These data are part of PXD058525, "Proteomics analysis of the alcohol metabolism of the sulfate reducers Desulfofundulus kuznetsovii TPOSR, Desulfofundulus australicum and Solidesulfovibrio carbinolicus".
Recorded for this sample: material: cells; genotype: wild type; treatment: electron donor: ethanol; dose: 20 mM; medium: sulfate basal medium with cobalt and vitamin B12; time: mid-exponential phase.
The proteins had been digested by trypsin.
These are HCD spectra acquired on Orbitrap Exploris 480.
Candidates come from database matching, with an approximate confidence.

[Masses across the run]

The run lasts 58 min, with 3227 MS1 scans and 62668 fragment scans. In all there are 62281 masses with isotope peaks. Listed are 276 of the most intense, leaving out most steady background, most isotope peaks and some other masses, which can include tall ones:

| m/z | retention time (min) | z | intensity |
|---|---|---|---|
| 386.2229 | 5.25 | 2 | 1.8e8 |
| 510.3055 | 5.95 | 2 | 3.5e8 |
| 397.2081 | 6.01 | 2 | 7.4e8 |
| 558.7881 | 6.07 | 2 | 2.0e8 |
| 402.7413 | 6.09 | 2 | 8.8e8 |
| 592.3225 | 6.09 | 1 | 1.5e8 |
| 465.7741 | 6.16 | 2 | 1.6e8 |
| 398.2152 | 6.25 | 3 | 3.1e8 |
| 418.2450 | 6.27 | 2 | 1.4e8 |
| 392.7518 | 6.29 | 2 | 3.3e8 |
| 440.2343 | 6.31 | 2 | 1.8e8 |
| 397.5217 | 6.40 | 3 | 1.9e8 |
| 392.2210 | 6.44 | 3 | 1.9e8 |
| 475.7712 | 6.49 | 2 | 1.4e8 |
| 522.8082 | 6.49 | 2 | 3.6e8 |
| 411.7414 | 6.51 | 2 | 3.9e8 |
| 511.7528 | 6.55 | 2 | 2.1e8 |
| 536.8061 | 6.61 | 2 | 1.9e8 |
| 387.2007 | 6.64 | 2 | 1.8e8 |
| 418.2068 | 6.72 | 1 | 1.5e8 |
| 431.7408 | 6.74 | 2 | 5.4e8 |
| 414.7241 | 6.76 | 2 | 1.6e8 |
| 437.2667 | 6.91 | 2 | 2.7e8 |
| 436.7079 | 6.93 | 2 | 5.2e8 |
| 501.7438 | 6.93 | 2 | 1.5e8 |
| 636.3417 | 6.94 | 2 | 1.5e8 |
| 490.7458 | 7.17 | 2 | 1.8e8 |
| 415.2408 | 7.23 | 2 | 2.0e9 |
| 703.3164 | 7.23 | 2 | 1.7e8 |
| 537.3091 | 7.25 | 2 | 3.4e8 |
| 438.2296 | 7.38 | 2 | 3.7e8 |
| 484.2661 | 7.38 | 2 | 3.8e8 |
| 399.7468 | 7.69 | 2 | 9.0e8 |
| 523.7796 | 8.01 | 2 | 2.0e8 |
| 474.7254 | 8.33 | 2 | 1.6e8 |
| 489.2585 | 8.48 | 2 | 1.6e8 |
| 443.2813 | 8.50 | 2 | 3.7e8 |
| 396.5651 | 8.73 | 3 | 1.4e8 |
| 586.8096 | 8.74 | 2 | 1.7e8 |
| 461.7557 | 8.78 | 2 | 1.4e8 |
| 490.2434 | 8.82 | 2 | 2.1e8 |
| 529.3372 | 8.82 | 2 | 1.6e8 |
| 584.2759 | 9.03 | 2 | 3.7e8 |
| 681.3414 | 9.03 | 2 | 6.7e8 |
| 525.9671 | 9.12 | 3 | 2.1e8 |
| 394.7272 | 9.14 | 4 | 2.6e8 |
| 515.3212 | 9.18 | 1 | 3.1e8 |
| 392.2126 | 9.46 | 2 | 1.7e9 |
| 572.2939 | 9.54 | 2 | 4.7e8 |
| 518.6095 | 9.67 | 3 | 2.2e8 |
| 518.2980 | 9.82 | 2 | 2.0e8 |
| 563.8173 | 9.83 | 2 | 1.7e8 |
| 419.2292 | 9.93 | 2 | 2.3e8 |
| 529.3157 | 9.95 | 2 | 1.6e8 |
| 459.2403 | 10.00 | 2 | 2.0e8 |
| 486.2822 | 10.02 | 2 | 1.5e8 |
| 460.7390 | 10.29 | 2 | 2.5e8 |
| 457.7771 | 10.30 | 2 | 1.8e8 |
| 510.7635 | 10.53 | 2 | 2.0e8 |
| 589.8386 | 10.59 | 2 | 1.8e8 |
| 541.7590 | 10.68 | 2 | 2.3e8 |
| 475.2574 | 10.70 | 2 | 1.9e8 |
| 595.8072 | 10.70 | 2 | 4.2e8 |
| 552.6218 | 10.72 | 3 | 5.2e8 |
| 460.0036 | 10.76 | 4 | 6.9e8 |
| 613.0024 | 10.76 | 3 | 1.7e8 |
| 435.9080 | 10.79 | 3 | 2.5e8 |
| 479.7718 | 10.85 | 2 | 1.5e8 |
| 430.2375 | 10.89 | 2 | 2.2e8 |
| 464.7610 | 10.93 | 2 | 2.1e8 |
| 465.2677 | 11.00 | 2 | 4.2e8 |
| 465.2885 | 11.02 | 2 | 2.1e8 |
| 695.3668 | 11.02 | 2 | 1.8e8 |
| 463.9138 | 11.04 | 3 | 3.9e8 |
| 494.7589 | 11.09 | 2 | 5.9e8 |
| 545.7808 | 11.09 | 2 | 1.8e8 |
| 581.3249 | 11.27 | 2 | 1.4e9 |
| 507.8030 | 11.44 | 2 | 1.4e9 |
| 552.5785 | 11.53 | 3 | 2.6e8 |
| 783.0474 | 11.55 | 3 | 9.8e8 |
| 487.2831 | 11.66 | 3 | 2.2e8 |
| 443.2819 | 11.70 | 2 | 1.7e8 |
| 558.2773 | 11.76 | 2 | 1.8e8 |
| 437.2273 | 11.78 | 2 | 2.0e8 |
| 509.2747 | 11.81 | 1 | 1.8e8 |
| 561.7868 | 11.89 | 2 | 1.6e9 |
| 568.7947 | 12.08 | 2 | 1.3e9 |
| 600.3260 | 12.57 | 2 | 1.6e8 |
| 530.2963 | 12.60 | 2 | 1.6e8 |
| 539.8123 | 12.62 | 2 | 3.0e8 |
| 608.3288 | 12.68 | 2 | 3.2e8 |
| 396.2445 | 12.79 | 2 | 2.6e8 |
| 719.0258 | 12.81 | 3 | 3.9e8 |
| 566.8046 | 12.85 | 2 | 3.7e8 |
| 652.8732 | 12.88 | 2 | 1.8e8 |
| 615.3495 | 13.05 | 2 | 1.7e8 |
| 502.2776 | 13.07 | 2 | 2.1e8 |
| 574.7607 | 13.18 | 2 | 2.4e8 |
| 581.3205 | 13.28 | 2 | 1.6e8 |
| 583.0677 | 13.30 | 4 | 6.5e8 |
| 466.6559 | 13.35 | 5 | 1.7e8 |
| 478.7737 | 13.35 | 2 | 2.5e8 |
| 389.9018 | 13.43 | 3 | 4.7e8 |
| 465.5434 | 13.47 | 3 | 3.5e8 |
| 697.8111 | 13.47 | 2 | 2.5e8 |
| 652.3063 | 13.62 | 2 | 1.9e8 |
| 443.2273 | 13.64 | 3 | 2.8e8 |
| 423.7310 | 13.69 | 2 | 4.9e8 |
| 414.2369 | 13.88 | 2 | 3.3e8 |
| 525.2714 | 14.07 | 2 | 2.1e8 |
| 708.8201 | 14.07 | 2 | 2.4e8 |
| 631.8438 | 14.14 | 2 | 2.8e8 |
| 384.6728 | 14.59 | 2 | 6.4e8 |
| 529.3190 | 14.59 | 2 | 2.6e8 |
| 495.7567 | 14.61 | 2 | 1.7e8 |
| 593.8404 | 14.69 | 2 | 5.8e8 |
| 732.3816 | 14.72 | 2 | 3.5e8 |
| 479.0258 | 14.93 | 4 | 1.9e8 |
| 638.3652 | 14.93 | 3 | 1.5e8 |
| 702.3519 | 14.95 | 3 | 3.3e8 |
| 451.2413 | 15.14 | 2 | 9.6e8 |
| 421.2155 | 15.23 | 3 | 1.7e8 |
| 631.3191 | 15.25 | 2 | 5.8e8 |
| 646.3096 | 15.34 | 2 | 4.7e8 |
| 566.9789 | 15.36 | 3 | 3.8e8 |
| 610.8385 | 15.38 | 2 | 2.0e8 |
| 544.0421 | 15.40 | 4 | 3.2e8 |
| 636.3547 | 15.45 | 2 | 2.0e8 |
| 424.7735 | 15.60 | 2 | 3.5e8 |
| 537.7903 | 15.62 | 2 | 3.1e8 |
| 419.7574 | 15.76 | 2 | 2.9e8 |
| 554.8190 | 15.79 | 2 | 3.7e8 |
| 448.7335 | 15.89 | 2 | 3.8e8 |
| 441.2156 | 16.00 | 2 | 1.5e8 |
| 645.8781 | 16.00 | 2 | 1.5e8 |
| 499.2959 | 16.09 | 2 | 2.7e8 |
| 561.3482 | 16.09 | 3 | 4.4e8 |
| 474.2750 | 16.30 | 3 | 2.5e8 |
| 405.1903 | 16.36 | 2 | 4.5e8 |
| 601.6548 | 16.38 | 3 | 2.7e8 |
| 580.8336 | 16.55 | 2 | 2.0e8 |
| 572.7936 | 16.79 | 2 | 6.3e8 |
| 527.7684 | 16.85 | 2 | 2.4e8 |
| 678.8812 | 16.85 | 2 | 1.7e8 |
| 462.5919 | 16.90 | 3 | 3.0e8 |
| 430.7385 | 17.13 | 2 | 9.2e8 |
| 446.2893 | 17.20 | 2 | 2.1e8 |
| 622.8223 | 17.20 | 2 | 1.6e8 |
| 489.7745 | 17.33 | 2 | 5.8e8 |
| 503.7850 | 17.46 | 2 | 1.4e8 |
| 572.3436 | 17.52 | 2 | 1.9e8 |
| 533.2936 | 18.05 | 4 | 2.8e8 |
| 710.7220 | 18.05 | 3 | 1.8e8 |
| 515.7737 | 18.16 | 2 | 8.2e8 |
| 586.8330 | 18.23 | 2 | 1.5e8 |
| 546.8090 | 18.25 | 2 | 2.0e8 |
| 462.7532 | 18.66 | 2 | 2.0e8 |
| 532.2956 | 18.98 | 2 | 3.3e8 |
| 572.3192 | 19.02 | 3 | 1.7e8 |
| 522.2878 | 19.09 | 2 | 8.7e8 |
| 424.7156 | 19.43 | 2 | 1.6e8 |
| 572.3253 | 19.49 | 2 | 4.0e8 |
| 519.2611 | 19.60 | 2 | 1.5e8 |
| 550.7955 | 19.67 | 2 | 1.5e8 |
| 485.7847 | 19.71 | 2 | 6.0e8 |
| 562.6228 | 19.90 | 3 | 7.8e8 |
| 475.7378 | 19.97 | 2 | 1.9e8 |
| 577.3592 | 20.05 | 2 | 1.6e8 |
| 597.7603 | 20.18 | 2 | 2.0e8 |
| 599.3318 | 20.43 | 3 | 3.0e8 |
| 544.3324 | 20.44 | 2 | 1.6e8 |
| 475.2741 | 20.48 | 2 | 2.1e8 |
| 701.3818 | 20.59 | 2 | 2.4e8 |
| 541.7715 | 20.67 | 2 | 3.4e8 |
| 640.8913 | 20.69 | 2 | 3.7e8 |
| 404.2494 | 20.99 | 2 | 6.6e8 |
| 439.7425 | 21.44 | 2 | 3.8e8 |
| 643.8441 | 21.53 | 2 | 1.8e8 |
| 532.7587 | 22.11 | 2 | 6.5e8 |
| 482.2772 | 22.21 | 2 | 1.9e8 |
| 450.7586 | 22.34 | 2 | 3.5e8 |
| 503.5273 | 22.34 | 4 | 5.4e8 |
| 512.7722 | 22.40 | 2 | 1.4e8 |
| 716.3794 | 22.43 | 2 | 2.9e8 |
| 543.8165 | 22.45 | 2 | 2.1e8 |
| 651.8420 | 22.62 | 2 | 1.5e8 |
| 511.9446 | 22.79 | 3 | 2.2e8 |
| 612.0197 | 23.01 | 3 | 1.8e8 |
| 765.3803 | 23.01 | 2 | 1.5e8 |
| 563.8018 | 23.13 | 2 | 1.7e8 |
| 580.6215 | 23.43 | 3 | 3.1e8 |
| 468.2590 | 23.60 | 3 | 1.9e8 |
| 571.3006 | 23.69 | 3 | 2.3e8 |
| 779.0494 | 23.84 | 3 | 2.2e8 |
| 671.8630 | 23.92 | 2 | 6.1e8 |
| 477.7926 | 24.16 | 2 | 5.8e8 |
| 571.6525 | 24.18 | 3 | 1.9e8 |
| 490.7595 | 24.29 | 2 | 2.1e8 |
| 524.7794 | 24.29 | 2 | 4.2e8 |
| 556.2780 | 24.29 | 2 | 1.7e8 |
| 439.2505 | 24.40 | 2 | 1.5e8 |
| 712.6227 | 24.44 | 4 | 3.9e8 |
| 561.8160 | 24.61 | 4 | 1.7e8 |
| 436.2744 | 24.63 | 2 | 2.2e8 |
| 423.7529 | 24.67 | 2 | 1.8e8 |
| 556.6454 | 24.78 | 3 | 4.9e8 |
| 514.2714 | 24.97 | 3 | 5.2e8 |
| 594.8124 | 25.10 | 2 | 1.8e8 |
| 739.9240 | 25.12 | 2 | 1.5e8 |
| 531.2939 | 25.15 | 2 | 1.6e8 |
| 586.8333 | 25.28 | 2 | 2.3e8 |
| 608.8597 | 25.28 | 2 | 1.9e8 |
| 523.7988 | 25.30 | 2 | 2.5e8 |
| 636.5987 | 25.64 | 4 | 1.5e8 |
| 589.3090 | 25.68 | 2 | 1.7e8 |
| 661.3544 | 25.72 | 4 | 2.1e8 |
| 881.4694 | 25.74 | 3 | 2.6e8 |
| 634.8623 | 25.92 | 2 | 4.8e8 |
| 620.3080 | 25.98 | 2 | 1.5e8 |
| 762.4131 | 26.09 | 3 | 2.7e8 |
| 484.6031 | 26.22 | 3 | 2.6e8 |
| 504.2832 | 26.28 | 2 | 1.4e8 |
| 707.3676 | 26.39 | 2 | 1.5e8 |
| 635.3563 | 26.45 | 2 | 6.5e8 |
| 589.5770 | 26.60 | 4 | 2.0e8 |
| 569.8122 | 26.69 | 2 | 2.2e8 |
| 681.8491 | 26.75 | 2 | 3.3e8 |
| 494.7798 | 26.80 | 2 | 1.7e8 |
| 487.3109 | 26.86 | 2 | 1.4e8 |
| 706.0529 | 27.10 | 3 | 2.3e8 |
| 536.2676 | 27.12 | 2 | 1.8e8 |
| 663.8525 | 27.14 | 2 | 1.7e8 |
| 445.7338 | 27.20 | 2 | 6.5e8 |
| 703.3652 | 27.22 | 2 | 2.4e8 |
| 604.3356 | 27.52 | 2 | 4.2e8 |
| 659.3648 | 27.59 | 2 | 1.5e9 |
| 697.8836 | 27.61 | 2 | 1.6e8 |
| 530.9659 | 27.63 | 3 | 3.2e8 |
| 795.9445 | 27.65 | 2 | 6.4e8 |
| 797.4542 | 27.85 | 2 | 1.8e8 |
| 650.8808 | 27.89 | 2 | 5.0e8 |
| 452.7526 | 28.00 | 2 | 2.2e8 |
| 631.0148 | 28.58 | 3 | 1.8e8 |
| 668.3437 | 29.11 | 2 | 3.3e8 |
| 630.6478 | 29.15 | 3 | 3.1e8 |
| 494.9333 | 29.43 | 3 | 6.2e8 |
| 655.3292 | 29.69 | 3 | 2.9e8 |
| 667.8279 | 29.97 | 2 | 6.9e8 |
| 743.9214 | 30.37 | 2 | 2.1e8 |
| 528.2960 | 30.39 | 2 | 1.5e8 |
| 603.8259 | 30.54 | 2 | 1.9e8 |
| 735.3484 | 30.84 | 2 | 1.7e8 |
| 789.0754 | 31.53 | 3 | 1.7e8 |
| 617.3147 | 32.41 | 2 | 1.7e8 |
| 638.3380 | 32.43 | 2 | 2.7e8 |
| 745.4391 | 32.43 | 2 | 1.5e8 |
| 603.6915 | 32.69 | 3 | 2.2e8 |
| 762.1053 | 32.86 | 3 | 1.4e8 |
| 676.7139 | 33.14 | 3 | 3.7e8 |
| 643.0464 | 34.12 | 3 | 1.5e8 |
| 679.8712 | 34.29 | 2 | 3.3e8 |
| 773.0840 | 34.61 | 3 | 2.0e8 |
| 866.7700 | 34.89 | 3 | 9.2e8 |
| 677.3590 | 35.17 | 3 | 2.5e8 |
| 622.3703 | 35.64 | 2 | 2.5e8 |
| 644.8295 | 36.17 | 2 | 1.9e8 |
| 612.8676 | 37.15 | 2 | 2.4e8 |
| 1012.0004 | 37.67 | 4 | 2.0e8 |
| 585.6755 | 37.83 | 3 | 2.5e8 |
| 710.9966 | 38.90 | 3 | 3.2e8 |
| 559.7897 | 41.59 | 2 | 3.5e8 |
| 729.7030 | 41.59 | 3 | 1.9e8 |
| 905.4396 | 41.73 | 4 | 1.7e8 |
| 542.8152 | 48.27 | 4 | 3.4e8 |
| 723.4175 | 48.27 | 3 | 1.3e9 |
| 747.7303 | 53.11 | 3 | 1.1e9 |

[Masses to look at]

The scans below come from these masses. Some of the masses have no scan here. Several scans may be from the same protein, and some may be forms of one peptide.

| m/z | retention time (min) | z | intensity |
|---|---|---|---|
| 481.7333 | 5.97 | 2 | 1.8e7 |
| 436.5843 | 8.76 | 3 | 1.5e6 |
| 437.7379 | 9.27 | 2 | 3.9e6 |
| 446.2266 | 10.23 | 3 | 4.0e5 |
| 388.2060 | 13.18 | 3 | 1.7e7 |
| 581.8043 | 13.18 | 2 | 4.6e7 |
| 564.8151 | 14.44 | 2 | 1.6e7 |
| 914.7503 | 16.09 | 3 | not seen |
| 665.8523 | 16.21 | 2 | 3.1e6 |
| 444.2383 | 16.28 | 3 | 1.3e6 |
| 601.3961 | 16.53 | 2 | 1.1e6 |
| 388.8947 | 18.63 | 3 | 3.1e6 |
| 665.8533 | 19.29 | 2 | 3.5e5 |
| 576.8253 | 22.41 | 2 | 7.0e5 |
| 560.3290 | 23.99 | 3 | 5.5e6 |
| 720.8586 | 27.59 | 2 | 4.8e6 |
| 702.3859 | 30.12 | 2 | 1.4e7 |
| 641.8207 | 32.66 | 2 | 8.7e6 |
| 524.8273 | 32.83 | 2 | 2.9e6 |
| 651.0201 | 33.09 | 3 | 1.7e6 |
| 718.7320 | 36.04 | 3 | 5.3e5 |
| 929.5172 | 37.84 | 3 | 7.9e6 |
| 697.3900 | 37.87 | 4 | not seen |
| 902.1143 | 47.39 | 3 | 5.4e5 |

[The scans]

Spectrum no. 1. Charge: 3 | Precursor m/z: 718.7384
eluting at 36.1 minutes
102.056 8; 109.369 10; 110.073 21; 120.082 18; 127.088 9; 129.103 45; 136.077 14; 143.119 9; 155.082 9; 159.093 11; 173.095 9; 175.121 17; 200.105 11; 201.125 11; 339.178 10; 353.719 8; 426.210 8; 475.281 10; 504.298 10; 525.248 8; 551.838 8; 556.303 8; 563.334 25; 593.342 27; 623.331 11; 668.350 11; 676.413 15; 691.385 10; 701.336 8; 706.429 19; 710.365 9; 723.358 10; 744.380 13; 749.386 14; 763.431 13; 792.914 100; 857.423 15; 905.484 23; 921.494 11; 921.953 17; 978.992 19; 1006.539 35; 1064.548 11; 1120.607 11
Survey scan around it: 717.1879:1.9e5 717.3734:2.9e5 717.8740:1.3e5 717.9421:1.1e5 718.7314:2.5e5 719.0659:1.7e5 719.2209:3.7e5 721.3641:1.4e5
Best hit: HTAVLALGGTNLTNDIAFGLR
Certainty: 90%
From: Cell division protein FtsA (ftsA, A0A4P6HZ80, Solidesulfovibrio carbinolicus)
Interpreted peaks:
mz,ion
110.073,imm. H
120.082,imm. F
175.121,y1
353.719,b7^2+
504.298,b5-H2O
563.334,y5
593.342,b6
676.413,y6
706.429,b7
905.484,y8
1006.539,y9

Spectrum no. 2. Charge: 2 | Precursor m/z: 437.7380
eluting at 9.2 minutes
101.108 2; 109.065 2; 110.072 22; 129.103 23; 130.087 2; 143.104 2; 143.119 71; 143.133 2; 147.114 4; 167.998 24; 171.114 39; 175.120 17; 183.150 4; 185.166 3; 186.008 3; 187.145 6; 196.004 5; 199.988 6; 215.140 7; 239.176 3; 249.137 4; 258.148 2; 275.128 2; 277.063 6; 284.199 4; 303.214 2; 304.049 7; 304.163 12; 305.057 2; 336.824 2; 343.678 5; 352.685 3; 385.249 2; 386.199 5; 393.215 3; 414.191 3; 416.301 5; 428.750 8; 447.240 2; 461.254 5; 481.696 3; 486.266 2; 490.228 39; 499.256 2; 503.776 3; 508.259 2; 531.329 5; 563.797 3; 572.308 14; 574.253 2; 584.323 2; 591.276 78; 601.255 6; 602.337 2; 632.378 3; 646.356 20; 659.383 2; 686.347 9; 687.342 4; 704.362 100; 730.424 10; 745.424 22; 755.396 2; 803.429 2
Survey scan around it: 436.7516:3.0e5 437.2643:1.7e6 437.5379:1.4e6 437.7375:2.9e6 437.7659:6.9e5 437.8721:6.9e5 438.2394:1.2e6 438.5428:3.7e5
Best hit: AVLTGEER
Certainty: 99%
From: Cell division protein FtsA (ftsA, A0A4P6HZ80, Solidesulfovibrio carbinolicus)
Interpreted peaks:
mz,ion
143.119,a2
171.114,b2
175.120,y1
187.145,LT-CO internal
215.140,LT internal
284.199,b3
304.163,y2
343.678,y6-H2O^2+
352.685,y6^2+
385.249,b4
393.215,y7-H2O^2+
490.228,y4
574.253,y5-NH3
591.276,y5
686.347,y6-H2O
687.342,y6-NH3
704.362,y6
803.429,y7

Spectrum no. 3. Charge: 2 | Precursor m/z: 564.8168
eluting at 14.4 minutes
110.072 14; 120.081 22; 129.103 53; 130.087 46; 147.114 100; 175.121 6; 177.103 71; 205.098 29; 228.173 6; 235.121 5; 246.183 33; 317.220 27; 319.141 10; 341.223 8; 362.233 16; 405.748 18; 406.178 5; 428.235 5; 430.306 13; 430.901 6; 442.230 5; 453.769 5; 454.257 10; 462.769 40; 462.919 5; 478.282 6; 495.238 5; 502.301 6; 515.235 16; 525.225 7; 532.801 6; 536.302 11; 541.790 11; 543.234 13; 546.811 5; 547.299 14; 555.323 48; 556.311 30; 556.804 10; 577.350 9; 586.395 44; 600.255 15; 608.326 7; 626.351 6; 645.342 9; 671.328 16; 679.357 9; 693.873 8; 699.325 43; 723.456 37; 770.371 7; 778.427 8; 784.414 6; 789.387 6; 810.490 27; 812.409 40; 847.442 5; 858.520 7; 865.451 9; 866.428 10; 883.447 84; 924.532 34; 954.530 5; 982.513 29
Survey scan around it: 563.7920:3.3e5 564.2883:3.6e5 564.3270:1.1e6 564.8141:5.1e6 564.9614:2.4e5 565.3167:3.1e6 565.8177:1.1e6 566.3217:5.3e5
Best hit: GFNSHGVIAVK
Certainty: 99%
From: Cell division protein FtsA (ftsA, A0A4P6HZ80, Solidesulfovibrio carbinolicus)
Interpreted peaks:
mz,ion
110.072,imm. H
120.081,imm. F
129.103,y1-H2O
130.087,y1-NH3
147.114,y1
177.103,a2
205.098,b2
228.173,y2-H2O
246.183,y2
317.220,y3
319.141,b3
341.223,GVIA internal
362.233,y7^2+
405.748,y8^2+
406.178,b4
430.306,y4
442.230,b9^2+
453.769,y9-H2O^2+
454.257,y9-NH3^2+
462.769,y9^2+
515.235,a5
525.225,b5-H2O
536.302,y10^2+
543.234,b5
586.395,y6
600.255,b6
671.328,a7
699.325,b7
723.456,y7
784.414,a8
810.490,y8
812.409,b8
866.428,b9-NH3
883.447,b9
924.532,y9
982.513,b10

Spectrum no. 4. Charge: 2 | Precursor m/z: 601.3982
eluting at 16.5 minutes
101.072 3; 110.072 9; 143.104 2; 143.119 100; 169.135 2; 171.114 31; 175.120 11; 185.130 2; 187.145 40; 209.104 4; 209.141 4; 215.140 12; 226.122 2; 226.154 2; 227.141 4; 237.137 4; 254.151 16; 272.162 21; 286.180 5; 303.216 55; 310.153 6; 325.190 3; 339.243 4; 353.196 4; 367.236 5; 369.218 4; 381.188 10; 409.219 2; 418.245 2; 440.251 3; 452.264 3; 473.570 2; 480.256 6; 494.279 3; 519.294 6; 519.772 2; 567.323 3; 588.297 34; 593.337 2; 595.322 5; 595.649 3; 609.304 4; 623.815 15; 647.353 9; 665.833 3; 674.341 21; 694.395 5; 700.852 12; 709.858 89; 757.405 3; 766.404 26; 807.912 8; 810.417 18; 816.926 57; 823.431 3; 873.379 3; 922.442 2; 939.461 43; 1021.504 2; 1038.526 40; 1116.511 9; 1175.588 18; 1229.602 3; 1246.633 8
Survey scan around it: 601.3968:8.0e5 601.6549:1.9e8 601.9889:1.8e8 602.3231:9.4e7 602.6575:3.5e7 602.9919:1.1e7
Best hit: not identified

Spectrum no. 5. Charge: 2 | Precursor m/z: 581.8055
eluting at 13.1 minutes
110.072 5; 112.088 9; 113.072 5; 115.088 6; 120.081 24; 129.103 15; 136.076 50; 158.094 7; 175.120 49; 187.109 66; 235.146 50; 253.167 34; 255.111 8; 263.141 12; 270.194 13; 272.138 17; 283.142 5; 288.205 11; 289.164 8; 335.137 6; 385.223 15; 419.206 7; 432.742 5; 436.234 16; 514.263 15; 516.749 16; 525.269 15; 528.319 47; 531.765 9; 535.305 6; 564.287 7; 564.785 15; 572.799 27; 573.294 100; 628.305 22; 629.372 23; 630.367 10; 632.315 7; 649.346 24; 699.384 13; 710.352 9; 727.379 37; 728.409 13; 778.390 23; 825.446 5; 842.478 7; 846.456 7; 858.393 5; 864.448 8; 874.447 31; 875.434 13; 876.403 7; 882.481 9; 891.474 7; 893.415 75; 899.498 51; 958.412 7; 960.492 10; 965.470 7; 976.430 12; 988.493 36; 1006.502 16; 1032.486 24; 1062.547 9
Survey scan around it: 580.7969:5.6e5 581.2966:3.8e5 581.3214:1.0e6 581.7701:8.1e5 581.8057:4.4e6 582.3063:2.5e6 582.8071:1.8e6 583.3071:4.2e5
Best hit: IRDENVFNR
Certainty: 99%
From: Cell division protein FtsA (ftsA, A0A4P6HZ80, Solidesulfovibrio carbinolicus)
Interpreted peaks:
mz,ion
112.088,imm. R-NH3
120.081,imm. F
158.094,y1-NH3
175.120,y1
253.167,b2-NH3
270.194,b2
272.138,y2-NH3
289.164,y2
385.223,b3
419.206,y3-NH3
436.234,y3
514.263,b4
516.749,y8-NH3^2+
525.269,y8^2+
535.305,y4
572.799,precursor-H2O^2+
573.294,precursor-NH3^2+
628.305,b5
632.315,y5-NH3
649.346,y5
699.384,a6
710.352,b6-NH3
727.379,b6
778.390,y6
846.456,a7
874.447,b7
893.415,y7
960.492,a8
988.493,b8
1032.486,y8-NH3

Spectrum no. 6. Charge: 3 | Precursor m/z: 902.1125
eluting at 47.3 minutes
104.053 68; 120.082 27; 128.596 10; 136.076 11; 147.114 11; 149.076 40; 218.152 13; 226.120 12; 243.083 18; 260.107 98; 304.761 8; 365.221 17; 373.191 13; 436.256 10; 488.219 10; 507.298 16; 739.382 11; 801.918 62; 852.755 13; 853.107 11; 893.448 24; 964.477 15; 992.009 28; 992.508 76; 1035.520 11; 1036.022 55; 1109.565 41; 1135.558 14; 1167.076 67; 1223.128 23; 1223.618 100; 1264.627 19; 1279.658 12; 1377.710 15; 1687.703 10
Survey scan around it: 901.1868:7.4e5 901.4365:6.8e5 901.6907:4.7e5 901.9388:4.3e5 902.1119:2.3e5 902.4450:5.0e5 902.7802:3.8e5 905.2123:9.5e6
Best hit: MQLDFSPAFARYEAIAAEADAAFAK
Certainty: 99%
From: YkgJ family cysteine cluster protein (C3Y92_02885, A0A4P6HK66, Solidesulfovibrio carbinolicus)
Interpreted peaks:
mz,ion
104.053,imm. M
120.082,imm. F
136.076,imm. Y
147.114,y1
218.152,y2
243.083,b2-NH3
260.107,b2
365.221,y3
373.191,b3
436.256,y4
488.219,b4
507.298,y5
893.448,y9
964.477,y10
992.009,y19^2+
1035.520,y20^2+
1223.128,y23^2+
1264.627,b11

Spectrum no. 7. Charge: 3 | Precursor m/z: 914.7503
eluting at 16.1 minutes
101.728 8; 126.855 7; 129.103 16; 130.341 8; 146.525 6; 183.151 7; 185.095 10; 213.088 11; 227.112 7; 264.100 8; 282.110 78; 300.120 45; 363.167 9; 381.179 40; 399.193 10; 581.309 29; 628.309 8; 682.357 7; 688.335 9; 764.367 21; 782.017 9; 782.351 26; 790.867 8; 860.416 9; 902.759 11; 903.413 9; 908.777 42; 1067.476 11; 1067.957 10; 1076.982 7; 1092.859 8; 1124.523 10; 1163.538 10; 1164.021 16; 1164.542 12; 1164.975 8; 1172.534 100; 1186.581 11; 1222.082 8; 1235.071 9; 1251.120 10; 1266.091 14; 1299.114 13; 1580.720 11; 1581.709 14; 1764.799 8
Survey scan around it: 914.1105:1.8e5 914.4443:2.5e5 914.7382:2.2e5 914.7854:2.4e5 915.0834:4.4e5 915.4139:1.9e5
Best hit: DPSVPLSAEEHPEDDDQAQTPKEHA
Certainty: 90%
From: Transcriptional regulator (C3Y92_19935, A0A4P6HQH7, Solidesulfovibrio carbinolicus)
Interpreted peaks:
mz,ion
185.095,a2
213.088,b2
227.112,y2
282.110,b3-H2O
300.120,b3
381.179,b4-H2O
399.193,b4
581.309,y5
682.357,y6
782.351,y14-NH3^2+
1067.476,y19^2+
1124.523,y10
1163.538,y21-H2O^2+
1164.021,y21-NH3^2+
1172.534,y21^2+
1222.082,y22^2+
1580.720,y14

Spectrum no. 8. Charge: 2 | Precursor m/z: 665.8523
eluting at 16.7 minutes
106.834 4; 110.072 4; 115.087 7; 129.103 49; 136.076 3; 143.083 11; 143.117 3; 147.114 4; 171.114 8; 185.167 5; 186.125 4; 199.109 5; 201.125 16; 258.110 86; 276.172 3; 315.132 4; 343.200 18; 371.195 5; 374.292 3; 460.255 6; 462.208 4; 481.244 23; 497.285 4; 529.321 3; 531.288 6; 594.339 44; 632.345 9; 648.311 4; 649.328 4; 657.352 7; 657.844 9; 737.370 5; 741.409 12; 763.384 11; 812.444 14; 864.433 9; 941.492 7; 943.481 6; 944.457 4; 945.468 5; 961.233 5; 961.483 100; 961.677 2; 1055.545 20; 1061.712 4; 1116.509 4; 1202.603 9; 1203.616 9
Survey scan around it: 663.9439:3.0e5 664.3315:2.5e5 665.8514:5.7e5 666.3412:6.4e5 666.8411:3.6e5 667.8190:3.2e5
Best hit: KFNEAFPPGPAR
Certainty: 99%
From: YkgJ family cysteine cluster protein (C3Y92_02885, A0A4P6HK66, Solidesulfovibrio carbinolicus)
Interpreted peaks:
mz,ion
276.172,b2
315.132,NEA internal
497.285,y5
594.339,y6
737.370,b6
741.409,y7
812.444,y8
941.492,y9
1202.603,y11
1203.616,y11 M+1

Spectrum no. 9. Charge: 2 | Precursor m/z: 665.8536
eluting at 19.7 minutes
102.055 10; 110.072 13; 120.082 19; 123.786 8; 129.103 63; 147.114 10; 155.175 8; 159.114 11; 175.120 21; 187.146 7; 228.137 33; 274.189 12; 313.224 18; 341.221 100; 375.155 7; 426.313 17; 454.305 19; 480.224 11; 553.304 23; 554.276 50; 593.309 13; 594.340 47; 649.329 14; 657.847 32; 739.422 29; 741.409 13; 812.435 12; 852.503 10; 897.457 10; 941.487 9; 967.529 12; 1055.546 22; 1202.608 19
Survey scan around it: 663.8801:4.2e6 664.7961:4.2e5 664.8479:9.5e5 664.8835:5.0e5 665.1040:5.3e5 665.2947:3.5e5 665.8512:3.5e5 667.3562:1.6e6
Same precursor as scan 8, but 3 min later. Recurring here: that scan's y6, y7, y8, y9 and y11.
Best hit: KFNEAFPPGPAR
Certainty: 99%
From: YkgJ family cysteine cluster protein (C3Y92_02885, A0A4P6HK66, Solidesulfovibrio carbinolicus)
Interpreted peaks:
mz,ion
102.055,imm. E
120.082,imm. F
175.120,y1
594.340,y6
741.409,y7
812.435,y8
941.487,y9
1055.546,y10
1202.608,y11

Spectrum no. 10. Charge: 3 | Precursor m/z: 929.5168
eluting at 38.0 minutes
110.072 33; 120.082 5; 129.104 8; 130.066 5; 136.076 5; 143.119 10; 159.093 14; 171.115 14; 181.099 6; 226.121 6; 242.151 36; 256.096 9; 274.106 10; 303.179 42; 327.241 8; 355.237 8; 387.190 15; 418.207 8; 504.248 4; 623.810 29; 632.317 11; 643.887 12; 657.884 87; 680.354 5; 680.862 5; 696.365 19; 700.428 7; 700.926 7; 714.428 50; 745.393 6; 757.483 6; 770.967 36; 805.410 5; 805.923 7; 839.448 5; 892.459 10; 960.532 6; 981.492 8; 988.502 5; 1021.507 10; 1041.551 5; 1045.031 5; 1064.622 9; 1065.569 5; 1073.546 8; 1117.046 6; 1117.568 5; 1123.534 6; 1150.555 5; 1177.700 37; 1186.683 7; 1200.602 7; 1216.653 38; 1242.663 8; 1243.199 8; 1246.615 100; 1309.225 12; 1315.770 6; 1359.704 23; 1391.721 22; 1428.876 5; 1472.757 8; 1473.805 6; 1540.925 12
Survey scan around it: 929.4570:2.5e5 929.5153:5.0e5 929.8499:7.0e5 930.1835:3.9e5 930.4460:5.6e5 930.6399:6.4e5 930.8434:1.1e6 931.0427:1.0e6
Best hit: AVAIPLDREVIHILPQEFIVDDQR
Certainty: 99%
From: Cell division protein FtsA (ftsA, A0A4P6HZ80, Solidesulfovibrio carbinolicus)
Interpreted peaks:
mz,ion
110.072,imm. H
120.082,imm. F
143.119,a2
171.115,b2
226.121,PQ internal
242.151,b3
303.179,y2
327.241,a4
355.237,b4
418.207,y3
623.810,y10^2+
657.884,b12^2+
680.354,y11^2+
680.862,y11^2+ M+1
714.428,b13^2+
745.393,y6
770.967,b14^2+
805.410,y13^2+
892.459,y7
1021.507,y8
1064.622,b10
1177.700,b11
1216.653,y20^2+
1246.615,y10
1359.704,y11
1472.757,y12
1540.925,b14

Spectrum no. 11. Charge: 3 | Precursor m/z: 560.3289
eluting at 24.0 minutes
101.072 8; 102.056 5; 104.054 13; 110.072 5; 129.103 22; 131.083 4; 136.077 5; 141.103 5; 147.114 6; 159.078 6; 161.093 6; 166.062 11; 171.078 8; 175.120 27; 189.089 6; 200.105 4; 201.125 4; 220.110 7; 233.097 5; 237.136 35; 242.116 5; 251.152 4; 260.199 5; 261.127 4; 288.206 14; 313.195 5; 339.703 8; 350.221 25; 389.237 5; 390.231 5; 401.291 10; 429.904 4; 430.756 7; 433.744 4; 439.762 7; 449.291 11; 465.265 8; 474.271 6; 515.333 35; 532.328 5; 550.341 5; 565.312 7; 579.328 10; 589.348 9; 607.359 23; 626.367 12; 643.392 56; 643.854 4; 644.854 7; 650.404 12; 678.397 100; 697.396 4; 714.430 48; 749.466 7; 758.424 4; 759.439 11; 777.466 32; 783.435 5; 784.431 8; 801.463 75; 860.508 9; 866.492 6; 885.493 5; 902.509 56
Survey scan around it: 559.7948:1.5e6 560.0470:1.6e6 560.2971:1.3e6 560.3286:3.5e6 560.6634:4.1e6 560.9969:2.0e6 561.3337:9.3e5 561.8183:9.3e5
Best hit: VHIVTGAVTSAQNIIR
Certainty: 99%
From: Cell division protein FtsA (ftsA, A0A4P6HZ80, Solidesulfovibrio carbinolicus)
Interpreted peaks:
mz,ion
101.072,imm. Q
110.072,imm. H
131.083,TG-CO internal
159.078,TG internal
161.093,TS-CO internal
171.078,TS-H2O internal
175.120,y1
189.089,TS internal
200.105,AQ internal
201.125,VT internal
237.136,b2
251.152,HI internal
288.206,y2
339.703,b7^2+
350.221,b3
389.237,b8^2+
401.291,y3
430.756,b9-H2O^2+
439.762,b9^2+
449.291,b4
474.271,b10-H2O^2+
515.333,y4
532.328,b5-H2O
550.341,b5
589.348,b6-H2O
607.359,b6
626.367,y5-NH3
643.392,y5
650.404,a7
678.397,b7
697.396,y6-NH3
714.430,y6
749.466,a8
777.466,b8
784.431,y7-NH3
801.463,y7
860.508,b9-H2O
885.493,y8-NH3
902.509,y8

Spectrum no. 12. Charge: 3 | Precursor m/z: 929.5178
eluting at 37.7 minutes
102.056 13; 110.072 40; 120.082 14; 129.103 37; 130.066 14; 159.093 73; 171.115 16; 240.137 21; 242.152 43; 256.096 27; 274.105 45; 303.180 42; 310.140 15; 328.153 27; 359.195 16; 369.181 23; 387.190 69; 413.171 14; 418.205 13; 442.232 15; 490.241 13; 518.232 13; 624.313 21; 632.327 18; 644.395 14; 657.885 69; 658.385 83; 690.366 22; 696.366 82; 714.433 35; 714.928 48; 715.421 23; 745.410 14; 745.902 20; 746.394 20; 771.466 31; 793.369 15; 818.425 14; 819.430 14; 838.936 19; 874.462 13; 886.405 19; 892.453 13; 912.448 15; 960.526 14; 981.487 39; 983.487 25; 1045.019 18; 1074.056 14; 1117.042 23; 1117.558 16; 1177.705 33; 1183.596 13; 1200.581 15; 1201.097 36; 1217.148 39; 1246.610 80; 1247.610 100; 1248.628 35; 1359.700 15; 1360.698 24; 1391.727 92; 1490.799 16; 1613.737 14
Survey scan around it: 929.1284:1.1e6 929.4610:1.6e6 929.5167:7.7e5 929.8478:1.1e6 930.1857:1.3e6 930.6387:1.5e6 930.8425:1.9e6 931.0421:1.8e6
Same precursor as scan 10 and at about the same time. Recurring here: that scan's b11, b12^2+, b13^2+, y2, y3, y7, y10 and y11.
Best hit: AVAIPLDREVIHILPQEFIVDDQR
Certainty: 90%
From: Cell division protein FtsA (ftsA, A0A4P6HZ80, Solidesulfovibrio carbinolicus)
Interpreted peaks:
mz,ion
102.056,imm. E
110.072,imm. H
120.082,imm. F
171.115,b2
242.152,b3
303.180,y2
418.205,y3
657.885,b12^2+
658.385,b12^2+ M+1
714.433,b13^2+
714.928,b13^2+ M+1
874.462,y7-H2O
892.453,y7
1177.705,b11
1246.610,y10
1247.610,y10 M+1
1359.700,y11
1360.698,y11 M+1
Apparently also in the isolation window: EKEPETLKYWADNSIYQAMLEAR, charge 3, m/z 929.13; its peaks: b3 387.190, y6 690.366, y7 818.425, y8 981.487

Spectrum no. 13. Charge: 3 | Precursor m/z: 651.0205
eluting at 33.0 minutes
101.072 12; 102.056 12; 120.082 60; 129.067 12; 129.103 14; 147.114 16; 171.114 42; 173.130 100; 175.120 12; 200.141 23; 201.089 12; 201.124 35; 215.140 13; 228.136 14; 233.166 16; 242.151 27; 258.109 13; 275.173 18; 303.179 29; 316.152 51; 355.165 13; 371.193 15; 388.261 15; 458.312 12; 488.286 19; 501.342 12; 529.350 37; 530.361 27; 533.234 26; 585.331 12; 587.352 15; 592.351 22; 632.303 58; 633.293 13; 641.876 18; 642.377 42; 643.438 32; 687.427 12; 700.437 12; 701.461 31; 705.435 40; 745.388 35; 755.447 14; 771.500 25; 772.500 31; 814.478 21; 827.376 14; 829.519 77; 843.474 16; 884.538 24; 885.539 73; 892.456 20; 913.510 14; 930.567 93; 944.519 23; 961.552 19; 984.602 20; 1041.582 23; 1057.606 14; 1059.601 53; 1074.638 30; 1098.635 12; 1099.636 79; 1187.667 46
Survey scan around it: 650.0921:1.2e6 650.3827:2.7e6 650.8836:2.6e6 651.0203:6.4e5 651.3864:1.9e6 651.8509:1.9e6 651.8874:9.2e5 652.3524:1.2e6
Compared with scan 10, this peptide measures about 835.49 Da lighter. Recurring here: scan 10's y2, y6 and y7. Shifted by that mass: scan 10's b14 to 705.435 (b6 here).
Best hit: EVIHILPQEFIVDDQR
Certainty: 99%
From: Cell division protein FtsA (ftsA, A0A4P6HZ80, Solidesulfovibrio carbinolicus)
Interpreted peaks:
mz,ion
101.072,imm. Q
102.056,a1
120.082,imm. F
175.120,y1
201.124,a2
303.179,y2
355.165,PQE internal
533.234,y4
592.351,b5
632.303,y5
687.427,b6-H2O
705.435,b6
745.388,y6
892.456,y7
913.510,b8-NH3
1041.582,b9-H2O
1059.601,b9
Apparently also in the isolation window: IGAETGASILLGAK, charge 2, m/z 650.88; its peaks: y1 147.114, b2 171.114, b3 242.151, y3 275.173, b4 371.193, y4 388.261, y5 501.342, y7 701.461, y8 772.500, y9 829.519, y10 930.567, y13 1187.667

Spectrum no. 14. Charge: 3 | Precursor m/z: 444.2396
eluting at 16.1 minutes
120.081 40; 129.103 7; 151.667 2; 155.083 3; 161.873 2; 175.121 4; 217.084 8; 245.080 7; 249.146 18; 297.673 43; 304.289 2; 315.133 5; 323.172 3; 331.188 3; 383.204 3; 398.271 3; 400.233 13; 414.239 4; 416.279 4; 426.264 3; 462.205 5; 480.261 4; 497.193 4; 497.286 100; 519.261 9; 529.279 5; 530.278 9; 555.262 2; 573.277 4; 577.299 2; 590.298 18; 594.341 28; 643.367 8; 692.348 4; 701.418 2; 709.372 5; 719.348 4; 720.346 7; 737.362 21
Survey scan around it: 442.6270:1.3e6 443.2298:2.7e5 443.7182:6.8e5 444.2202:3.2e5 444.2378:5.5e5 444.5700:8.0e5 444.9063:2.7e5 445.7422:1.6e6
The same neutral mass as scan 8, at another charge. Recurring here: that scan's b6, y5 and y6.
Best hit: KFNEAFPPGPAR
Certainty: 99%
From: YkgJ family cysteine cluster protein (C3Y92_02885, A0A4P6HK66, Solidesulfovibrio carbinolicus)
Interpreted peaks:
mz,ion
120.081,imm. F
155.083,PG internal
175.121,y1
249.146,y5^2+
297.673,y6^2+
315.133,NEA internal
323.172,PGPA internal
383.204,y4-NH3
400.233,y4
462.205,FNEA internal
480.261,y5-NH3
497.286,y5
519.261,b4
590.298,b5
594.341,y6
709.372,a6
720.346,b6-NH3
737.362,b6

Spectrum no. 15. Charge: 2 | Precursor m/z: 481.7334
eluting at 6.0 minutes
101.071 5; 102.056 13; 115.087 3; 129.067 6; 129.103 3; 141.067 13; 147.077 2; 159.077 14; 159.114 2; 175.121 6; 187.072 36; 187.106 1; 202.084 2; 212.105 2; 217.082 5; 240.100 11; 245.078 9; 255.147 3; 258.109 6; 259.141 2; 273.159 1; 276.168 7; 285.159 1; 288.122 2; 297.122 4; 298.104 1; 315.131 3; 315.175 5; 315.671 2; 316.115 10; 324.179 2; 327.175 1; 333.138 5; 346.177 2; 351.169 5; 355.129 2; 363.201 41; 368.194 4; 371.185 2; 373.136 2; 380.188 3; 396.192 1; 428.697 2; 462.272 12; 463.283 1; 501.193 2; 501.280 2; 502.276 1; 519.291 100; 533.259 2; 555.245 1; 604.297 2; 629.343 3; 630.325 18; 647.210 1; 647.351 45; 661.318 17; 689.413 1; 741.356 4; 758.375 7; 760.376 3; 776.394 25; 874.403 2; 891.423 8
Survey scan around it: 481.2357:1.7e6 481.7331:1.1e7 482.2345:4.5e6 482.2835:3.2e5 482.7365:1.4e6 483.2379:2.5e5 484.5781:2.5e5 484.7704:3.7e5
Best hit: ADEQGVSTR
Certainty: 99%
From: YkgJ family cysteine cluster protein (C3Y92_02885, A0A4P6HK66, Solidesulfovibrio carbinolicus)
Interpreted peaks:
mz,ion
101.071,imm. Q
102.056,imm. E
159.077,a2
175.121,y1
187.072,b2
217.082,DE-CO internal
240.100,EQ-H2O internal
245.078,DE internal
258.109,EQ internal
259.141,y2-NH3
276.168,y2
285.159,QGV internal
288.122,a3
297.122,EQG-H2O internal
298.104,b3-H2O
315.131,EQG internal
315.175,y6-H2O^2+
316.115,b3
324.179,y6^2+
346.177,y3-NH3
355.129,DEQ-H2O internal
363.201,y3
373.136,DEQ internal
380.188,y7-NH3^2+
462.272,y4
501.193,b5
501.280,y5-H2O
519.291,y5
629.343,y6-H2O
630.325,y6-NH3
647.351,y6
776.394,y7
874.403,y8-NH3
891.423,y8

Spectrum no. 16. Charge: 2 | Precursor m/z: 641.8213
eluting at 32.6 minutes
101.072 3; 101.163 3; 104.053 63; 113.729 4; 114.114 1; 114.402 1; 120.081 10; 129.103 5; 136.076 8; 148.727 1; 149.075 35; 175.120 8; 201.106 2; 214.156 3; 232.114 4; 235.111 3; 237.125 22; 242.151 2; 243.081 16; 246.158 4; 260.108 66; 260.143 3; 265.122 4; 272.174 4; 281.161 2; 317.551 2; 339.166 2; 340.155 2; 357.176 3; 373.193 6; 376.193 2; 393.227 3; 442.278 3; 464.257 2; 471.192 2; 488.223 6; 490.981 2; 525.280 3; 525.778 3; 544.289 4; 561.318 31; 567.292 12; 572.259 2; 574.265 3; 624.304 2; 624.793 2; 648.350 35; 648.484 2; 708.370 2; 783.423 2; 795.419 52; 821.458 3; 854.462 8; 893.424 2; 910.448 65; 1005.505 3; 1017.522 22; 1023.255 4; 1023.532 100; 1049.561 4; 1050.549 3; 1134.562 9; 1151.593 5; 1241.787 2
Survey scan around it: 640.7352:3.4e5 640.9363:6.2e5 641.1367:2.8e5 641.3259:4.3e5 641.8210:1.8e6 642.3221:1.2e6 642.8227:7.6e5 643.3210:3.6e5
Compared with scan 6, this peptide measures about 1421.69 Da lighter. The peaks in common include that scan's b2, b3 and b4. Shifted by that mass, divided by the ion's charge: scan 6's y19^2+ to 281.161 (y5^2+ here).
Best hit: MQLDFSPAFAR
Certainty: 99%
From: YkgJ family cysteine cluster protein (C3Y92_02885, A0A4P6HK66, Solidesulfovibrio carbinolicus)
Interpreted peaks:
mz,ion
101.072,imm. Q
104.053,imm. M
120.081,imm. F
175.120,y1
214.156,QL-CO internal
232.114,a2
235.111,FS internal
242.151,QL internal
243.081,b2-NH3
246.158,y2
260.108,b2
281.161,y5^2+
357.176,QLD internal
373.193,b3
393.227,y3
471.192,b4-NH3
488.223,b4
544.289,y5-NH3
561.318,y5
567.292,y10-H2O^2+
648.350,y6
795.419,y7
893.424,y8-NH3
910.448,y8
1023.532,y9
1134.562,y10-NH3
1151.593,y10

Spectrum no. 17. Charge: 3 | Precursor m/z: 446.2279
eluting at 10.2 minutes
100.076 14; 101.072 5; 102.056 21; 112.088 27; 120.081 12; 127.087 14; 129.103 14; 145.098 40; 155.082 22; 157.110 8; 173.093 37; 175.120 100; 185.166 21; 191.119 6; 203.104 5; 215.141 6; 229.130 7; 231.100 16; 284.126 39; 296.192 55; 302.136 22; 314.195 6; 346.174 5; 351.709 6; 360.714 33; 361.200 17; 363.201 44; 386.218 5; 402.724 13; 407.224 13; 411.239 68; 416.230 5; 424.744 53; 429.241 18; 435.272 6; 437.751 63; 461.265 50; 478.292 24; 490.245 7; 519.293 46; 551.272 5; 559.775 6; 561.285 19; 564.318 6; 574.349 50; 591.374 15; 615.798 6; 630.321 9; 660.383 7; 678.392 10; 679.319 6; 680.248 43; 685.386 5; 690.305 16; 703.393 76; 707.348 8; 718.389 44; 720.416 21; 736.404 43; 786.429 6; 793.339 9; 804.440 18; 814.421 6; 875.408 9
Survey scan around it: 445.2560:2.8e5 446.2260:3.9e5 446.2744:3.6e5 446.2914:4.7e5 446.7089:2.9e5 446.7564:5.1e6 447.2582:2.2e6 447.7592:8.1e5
Compared with scan 15, this peptide measures about 374.21 Da heavier. The peaks in common include that scan's y1, y3 and y5. Moved by the same mass: scan 15's b2 to 561.285 (b5 here), b5 to 875.408 (b8 here).
Best hit: AFRADEQGVSTR
Certainty: 90%
From: YkgJ family cysteine cluster protein (C3Y92_02885, A0A4P6HK66, Solidesulfovibrio carbinolicus)
Interpreted peaks:
mz,ion
101.072,imm. Q
102.056,imm. E
112.088,imm. R-NH3
120.081,imm. F
157.110,y1-H2O
175.120,y1
191.119,a2
346.174,y3-NH3
363.201,y3
519.293,y5
551.272,y10-NH3^2+
561.285,b5
630.321,y6-NH3
875.408,b8
Apparently also in the isolation window: ATEIFRR, charge 2, m/z 446.76; its peaks: b2 173.093, b3 302.136, y3 478.292, y4 591.374, b6 718.389, y5 720.416

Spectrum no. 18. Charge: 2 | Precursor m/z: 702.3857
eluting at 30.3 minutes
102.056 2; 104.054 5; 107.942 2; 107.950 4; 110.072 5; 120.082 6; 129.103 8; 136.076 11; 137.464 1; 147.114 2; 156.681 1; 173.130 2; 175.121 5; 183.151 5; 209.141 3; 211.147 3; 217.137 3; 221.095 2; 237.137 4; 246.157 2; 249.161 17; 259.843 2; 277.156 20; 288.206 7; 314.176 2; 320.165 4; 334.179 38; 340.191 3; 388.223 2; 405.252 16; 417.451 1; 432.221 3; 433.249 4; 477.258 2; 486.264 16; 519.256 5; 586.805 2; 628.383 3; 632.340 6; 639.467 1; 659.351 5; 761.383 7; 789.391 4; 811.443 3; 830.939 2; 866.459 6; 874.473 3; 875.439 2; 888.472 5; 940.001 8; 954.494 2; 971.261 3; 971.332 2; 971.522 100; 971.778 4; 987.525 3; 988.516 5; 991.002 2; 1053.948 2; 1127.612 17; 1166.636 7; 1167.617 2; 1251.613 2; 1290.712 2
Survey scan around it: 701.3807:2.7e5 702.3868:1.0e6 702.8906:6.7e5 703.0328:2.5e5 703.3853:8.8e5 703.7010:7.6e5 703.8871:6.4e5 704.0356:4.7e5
Best hit: LYGVPLEISGEAR
Certainty: 99%
From: YkgJ family cysteine cluster protein (C3Y92_02885, A0A4P6HK66, Solidesulfovibrio carbinolicus)
Interpreted peaks:
mz,ion
102.056,imm. E
136.076,imm. Y
175.121,y1
183.151,PL-CO internal
211.147,PL internal
221.095,YG internal
246.157,y2
249.161,a2
277.156,b2
320.165,YGV internal
334.179,b3
340.191,PLE internal
405.252,a4
432.221,y4
433.249,b4
477.258,y9-H2O^2+
486.264,y9^2+
519.256,y5
632.340,y6
761.383,y7
874.473,y8
954.494,y9-NH3
971.522,y9
1127.612,y11

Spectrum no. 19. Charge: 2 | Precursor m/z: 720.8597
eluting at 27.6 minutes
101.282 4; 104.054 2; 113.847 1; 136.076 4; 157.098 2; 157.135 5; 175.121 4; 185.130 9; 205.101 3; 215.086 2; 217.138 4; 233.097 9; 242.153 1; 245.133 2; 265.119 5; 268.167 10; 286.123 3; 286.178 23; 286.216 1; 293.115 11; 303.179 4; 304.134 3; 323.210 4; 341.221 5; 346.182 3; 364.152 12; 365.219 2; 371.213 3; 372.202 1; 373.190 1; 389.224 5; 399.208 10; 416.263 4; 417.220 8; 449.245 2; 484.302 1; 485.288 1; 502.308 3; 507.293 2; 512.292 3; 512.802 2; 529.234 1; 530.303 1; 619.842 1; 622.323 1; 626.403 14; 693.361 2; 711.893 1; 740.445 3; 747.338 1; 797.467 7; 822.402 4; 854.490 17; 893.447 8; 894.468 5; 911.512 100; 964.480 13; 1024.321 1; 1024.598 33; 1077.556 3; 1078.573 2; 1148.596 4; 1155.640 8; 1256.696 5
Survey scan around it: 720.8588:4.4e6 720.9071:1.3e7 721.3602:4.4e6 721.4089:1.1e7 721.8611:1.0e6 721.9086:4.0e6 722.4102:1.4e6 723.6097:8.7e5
Compared with scan 6, this peptide measures about 1263.61 Da lighter. The peaks in common include that scan's y3, y5, y9 and y10.
Best hit: YEAIAAEADAAFAK
Certainty: 99%
From: YkgJ family cysteine cluster protein (C3Y92_02885, A0A4P6HK66, Solidesulfovibrio carbinolicus)
Interpreted peaks:
mz,ion
136.076,imm. Y
265.119,a2
293.115,b2
364.152,b3
365.219,y3
507.293,y5
622.323,y6
693.361,y7
822.402,y8
893.447,y9
964.480,y10
1077.556,y11
1148.596,y12
Apparently also in the isolation window: LATMIGGGNPILQR, charge 2, m/z 720.91; its peaks: y1 175.121, b2 185.130, b3 286.178, y2 303.179, y3 416.263, b4 417.220, b5 530.303, y5 626.403, y6 740.445, y7 797.467, y8 854.490, y9 911.512, y10 1024.598, y11 1155.640

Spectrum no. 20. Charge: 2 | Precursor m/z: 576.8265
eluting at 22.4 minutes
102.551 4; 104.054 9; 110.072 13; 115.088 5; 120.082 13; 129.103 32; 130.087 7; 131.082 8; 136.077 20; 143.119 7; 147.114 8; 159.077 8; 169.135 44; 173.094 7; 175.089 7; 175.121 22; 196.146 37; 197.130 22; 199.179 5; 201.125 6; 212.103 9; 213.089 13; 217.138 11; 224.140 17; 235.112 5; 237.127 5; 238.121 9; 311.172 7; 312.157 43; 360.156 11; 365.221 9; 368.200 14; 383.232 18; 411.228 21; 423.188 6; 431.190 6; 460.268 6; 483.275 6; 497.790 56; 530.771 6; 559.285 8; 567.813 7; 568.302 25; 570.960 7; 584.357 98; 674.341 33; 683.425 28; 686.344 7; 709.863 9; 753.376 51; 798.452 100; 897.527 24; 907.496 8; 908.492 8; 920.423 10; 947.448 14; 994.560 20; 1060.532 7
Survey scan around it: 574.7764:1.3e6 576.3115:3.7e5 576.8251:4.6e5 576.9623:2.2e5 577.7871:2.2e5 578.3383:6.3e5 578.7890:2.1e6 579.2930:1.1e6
Best hit: GTPVDVPQLAR
Certainty: 99%
From: Transcriptional regulator (C3Y92_19935, A0A4P6HQH7, Solidesulfovibrio carbinolicus)
Interpreted peaks:
mz,ion
131.082,a2
159.077,b2
169.135,PV-CO internal
175.121,y1
197.130,PV internal
238.121,b3-H2O
312.157,PVD internal
411.228,PVDV internal
497.790,y9^2+
567.813,precursor-H2O^2+
584.357,y5
683.425,y6
798.452,y7
897.527,y8
907.496,b9
908.492,b9 M+1

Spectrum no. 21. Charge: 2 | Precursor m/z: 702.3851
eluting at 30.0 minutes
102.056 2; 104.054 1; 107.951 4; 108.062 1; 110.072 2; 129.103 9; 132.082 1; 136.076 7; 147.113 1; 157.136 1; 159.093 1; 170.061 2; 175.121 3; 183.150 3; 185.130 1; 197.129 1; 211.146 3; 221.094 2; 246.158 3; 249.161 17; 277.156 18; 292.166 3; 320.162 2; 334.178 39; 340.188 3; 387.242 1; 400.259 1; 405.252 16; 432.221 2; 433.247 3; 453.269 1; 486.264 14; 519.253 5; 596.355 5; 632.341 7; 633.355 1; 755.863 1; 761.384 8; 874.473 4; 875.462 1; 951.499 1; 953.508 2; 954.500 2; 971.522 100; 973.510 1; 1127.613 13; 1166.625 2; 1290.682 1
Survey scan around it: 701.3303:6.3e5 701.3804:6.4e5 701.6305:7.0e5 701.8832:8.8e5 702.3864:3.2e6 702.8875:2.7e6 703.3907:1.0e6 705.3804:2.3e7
The same precursor as scan 18 and at about the same time. The peaks in common include that scan's y4, y5, y6, y7, y8, y9, y9^2+ and y11.
Best hit: LYGVPLEISGEAR
Certainty: 99%
From: YkgJ family cysteine cluster protein (C3Y92_02885, A0A4P6HK66, Solidesulfovibrio carbinolicus)
Interpreted peaks:
mz,ion
102.056,imm. E
136.076,imm. Y
175.121,y1
183.150,PL-CO internal
197.129,VP internal
211.146,PL internal
221.094,YG internal
246.158,y2
249.161,a2
277.156,b2
320.162,YGV internal
334.178,b3
340.188,PLE internal
405.252,a4
432.221,y4
433.247,b4
486.264,y9^2+
519.253,y5
632.341,y6
761.384,y7
874.473,y8
953.508,y9-H2O
954.500,y9-NH3
971.522,y9
1127.613,y11
1290.682,y12

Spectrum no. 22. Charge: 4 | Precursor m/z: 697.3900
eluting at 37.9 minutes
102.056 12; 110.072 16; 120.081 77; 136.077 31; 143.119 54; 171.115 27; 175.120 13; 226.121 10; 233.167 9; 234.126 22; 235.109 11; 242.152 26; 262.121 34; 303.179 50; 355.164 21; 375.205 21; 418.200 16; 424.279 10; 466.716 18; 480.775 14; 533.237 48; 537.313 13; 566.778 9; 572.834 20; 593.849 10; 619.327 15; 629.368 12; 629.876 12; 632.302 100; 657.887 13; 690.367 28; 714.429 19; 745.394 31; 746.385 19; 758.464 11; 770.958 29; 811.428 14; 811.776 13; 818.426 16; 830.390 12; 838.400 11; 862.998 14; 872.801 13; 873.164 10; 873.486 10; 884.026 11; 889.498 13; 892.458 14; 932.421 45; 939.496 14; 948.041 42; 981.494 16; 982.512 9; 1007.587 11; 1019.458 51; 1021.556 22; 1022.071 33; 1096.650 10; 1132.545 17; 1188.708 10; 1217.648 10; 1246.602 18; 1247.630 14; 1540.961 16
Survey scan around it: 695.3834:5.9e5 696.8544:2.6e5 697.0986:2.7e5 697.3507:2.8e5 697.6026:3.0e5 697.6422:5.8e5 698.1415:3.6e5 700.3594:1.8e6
The same neutral mass as scan 12, at another charge and at about the same time. Recurring here: that scan's b2, b3, b12^2+, b13^2+, y2, y3, y7 and y10.
Best hit: AVAIPLDREVIHILPQEFIVDDQR
Certainty: 99%
From: Cell division protein FtsA (ftsA, A0A4P6HZ80, Solidesulfovibrio carbinolicus)
Interpreted peaks:
mz,ion
102.056,imm. E
110.072,imm. H
120.081,imm. F
143.119,a2
171.115,b2
175.120,y1
226.121,PQ internal
242.152,b3
303.179,y2
355.164,PQE internal
418.200,y3
533.237,y4
566.778,y9-NH3^2+
632.302,y5
657.887,b12^2+
714.429,b13^2+
745.394,y6
770.958,b14^2+
811.428,y20^3+
872.801,y22^3+
892.458,y7
948.041,b17^2+
1021.556,b18^2+
1132.545,y9-NH3
1246.602,y10

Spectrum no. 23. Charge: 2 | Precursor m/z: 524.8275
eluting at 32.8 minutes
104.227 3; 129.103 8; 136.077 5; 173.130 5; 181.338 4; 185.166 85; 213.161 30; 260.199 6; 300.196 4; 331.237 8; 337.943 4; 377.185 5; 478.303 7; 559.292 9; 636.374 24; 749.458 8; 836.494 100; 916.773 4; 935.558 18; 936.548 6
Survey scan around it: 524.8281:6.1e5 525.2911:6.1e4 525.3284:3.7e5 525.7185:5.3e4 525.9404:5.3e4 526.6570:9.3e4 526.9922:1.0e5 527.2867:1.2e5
Best hit: IVSLSAFALK
Certainty: 99%
From: Transcriptional regulator (C3Y92_19935, A0A4P6HQH7, Solidesulfovibrio carbinolicus)
Interpreted peaks:
mz,ion
129.103,y1-H2O
185.166,a2
213.161,b2
260.199,y2
300.196,b3
331.237,y3
377.185,SAFA internal
478.303,y4
636.374,y6
749.458,y7
836.494,y8
935.558,y9

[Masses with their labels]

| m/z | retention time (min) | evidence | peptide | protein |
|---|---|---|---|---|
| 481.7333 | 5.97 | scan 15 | ADEQGVSTR | YkgJ family cysteine cluster protein (A0A4P6HK66) |
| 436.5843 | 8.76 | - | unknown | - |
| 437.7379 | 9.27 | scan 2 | AVLTGEER | ftsA |
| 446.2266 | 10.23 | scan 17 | AFRADEQGVSTR | YkgJ family cysteine cluster protein (A0A4P6HK66) |
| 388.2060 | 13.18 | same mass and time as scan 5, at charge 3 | IRDENVFNR | ftsA |
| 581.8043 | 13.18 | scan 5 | IRDENVFNR | ftsA |
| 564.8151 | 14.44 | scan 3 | GFNSHGVIAVK | ftsA |
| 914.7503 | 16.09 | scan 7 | DPSVPLSAEEHPEDDDQAQTPKEHA | Transcriptional regulator (A0A4P6HQH7) |
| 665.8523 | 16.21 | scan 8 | KFNEAFPPGPAR | YkgJ family cysteine cluster protein (A0A4P6HK66) |
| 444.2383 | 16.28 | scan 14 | KFNEAFPPGPAR | YkgJ family cysteine cluster protein (A0A4P6HK66) |
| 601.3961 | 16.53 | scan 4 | unknown | - |
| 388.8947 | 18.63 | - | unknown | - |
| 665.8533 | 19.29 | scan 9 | KFNEAFPPGPAR | YkgJ family cysteine cluster protein (A0A4P6HK66) |
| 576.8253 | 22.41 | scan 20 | GTPVDVPQLAR | Transcriptional regulator (A0A4P6HQH7) |
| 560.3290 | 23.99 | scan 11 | VHIVTGAVTSAQNIIR | ftsA |
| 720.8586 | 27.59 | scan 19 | YEAIAAEADAAFAK | YkgJ family cysteine cluster protein (A0A4P6HK66) |
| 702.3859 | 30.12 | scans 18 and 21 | LYGVPLEISGEAR | YkgJ family cysteine cluster protein (A0A4P6HK66) |
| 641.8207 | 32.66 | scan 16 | MQLDFSPAFAR | YkgJ family cysteine cluster protein (A0A4P6HK66) |
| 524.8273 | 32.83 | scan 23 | IVSLSAFALK | Transcriptional regulator (A0A4P6HQH7) |
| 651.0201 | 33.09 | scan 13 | EVIHILPQEFIVDDQR | ftsA |
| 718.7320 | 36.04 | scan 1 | HTAVLALGGTNLTNDIAFGLR | ftsA |
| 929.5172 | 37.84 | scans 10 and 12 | AVAIPLDREVIHILPQEFIVDDQR | ftsA |
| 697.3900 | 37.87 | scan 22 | AVAIPLDREVIHILPQEFIVDDQR | ftsA |
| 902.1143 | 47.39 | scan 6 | MQLDFSPAFARYEAIAAEADAAFAK | YkgJ family cysteine cluster protein (A0A4P6HK66) |

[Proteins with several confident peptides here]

- Scans 1, 2, 3, 5, 10, 11, 12, 13 and 22: 7 peptides of Cell division protein FtsA (ftsA, A0A4P6HZ80, Solidesulfovibrio carbinolicus). These scans cover residues 86-96, 114-137, 154-169, 191-198, 224-244 and 387-395 of its 408 residues.
- Scans 6, 8, 9, 14, 15, 16, 17, 18, 19 and 21: 7 peptides of YkgJ family cysteine cluster protein (C3Y92_02885, A0A4P6HK66, Solidesulfovibrio carbinolicus). These scans cover residues 1-25, 61-72, 93-104 and 138-150 of its 284 residues.
- Scans 7, 20 and 23: 3 peptides of Transcriptional regulator (C3Y92_19935, A0A4P6HQH7, Solidesulfovibrio carbinolicus). These scans cover residues 39-48 and 75-110 of its 110 residues.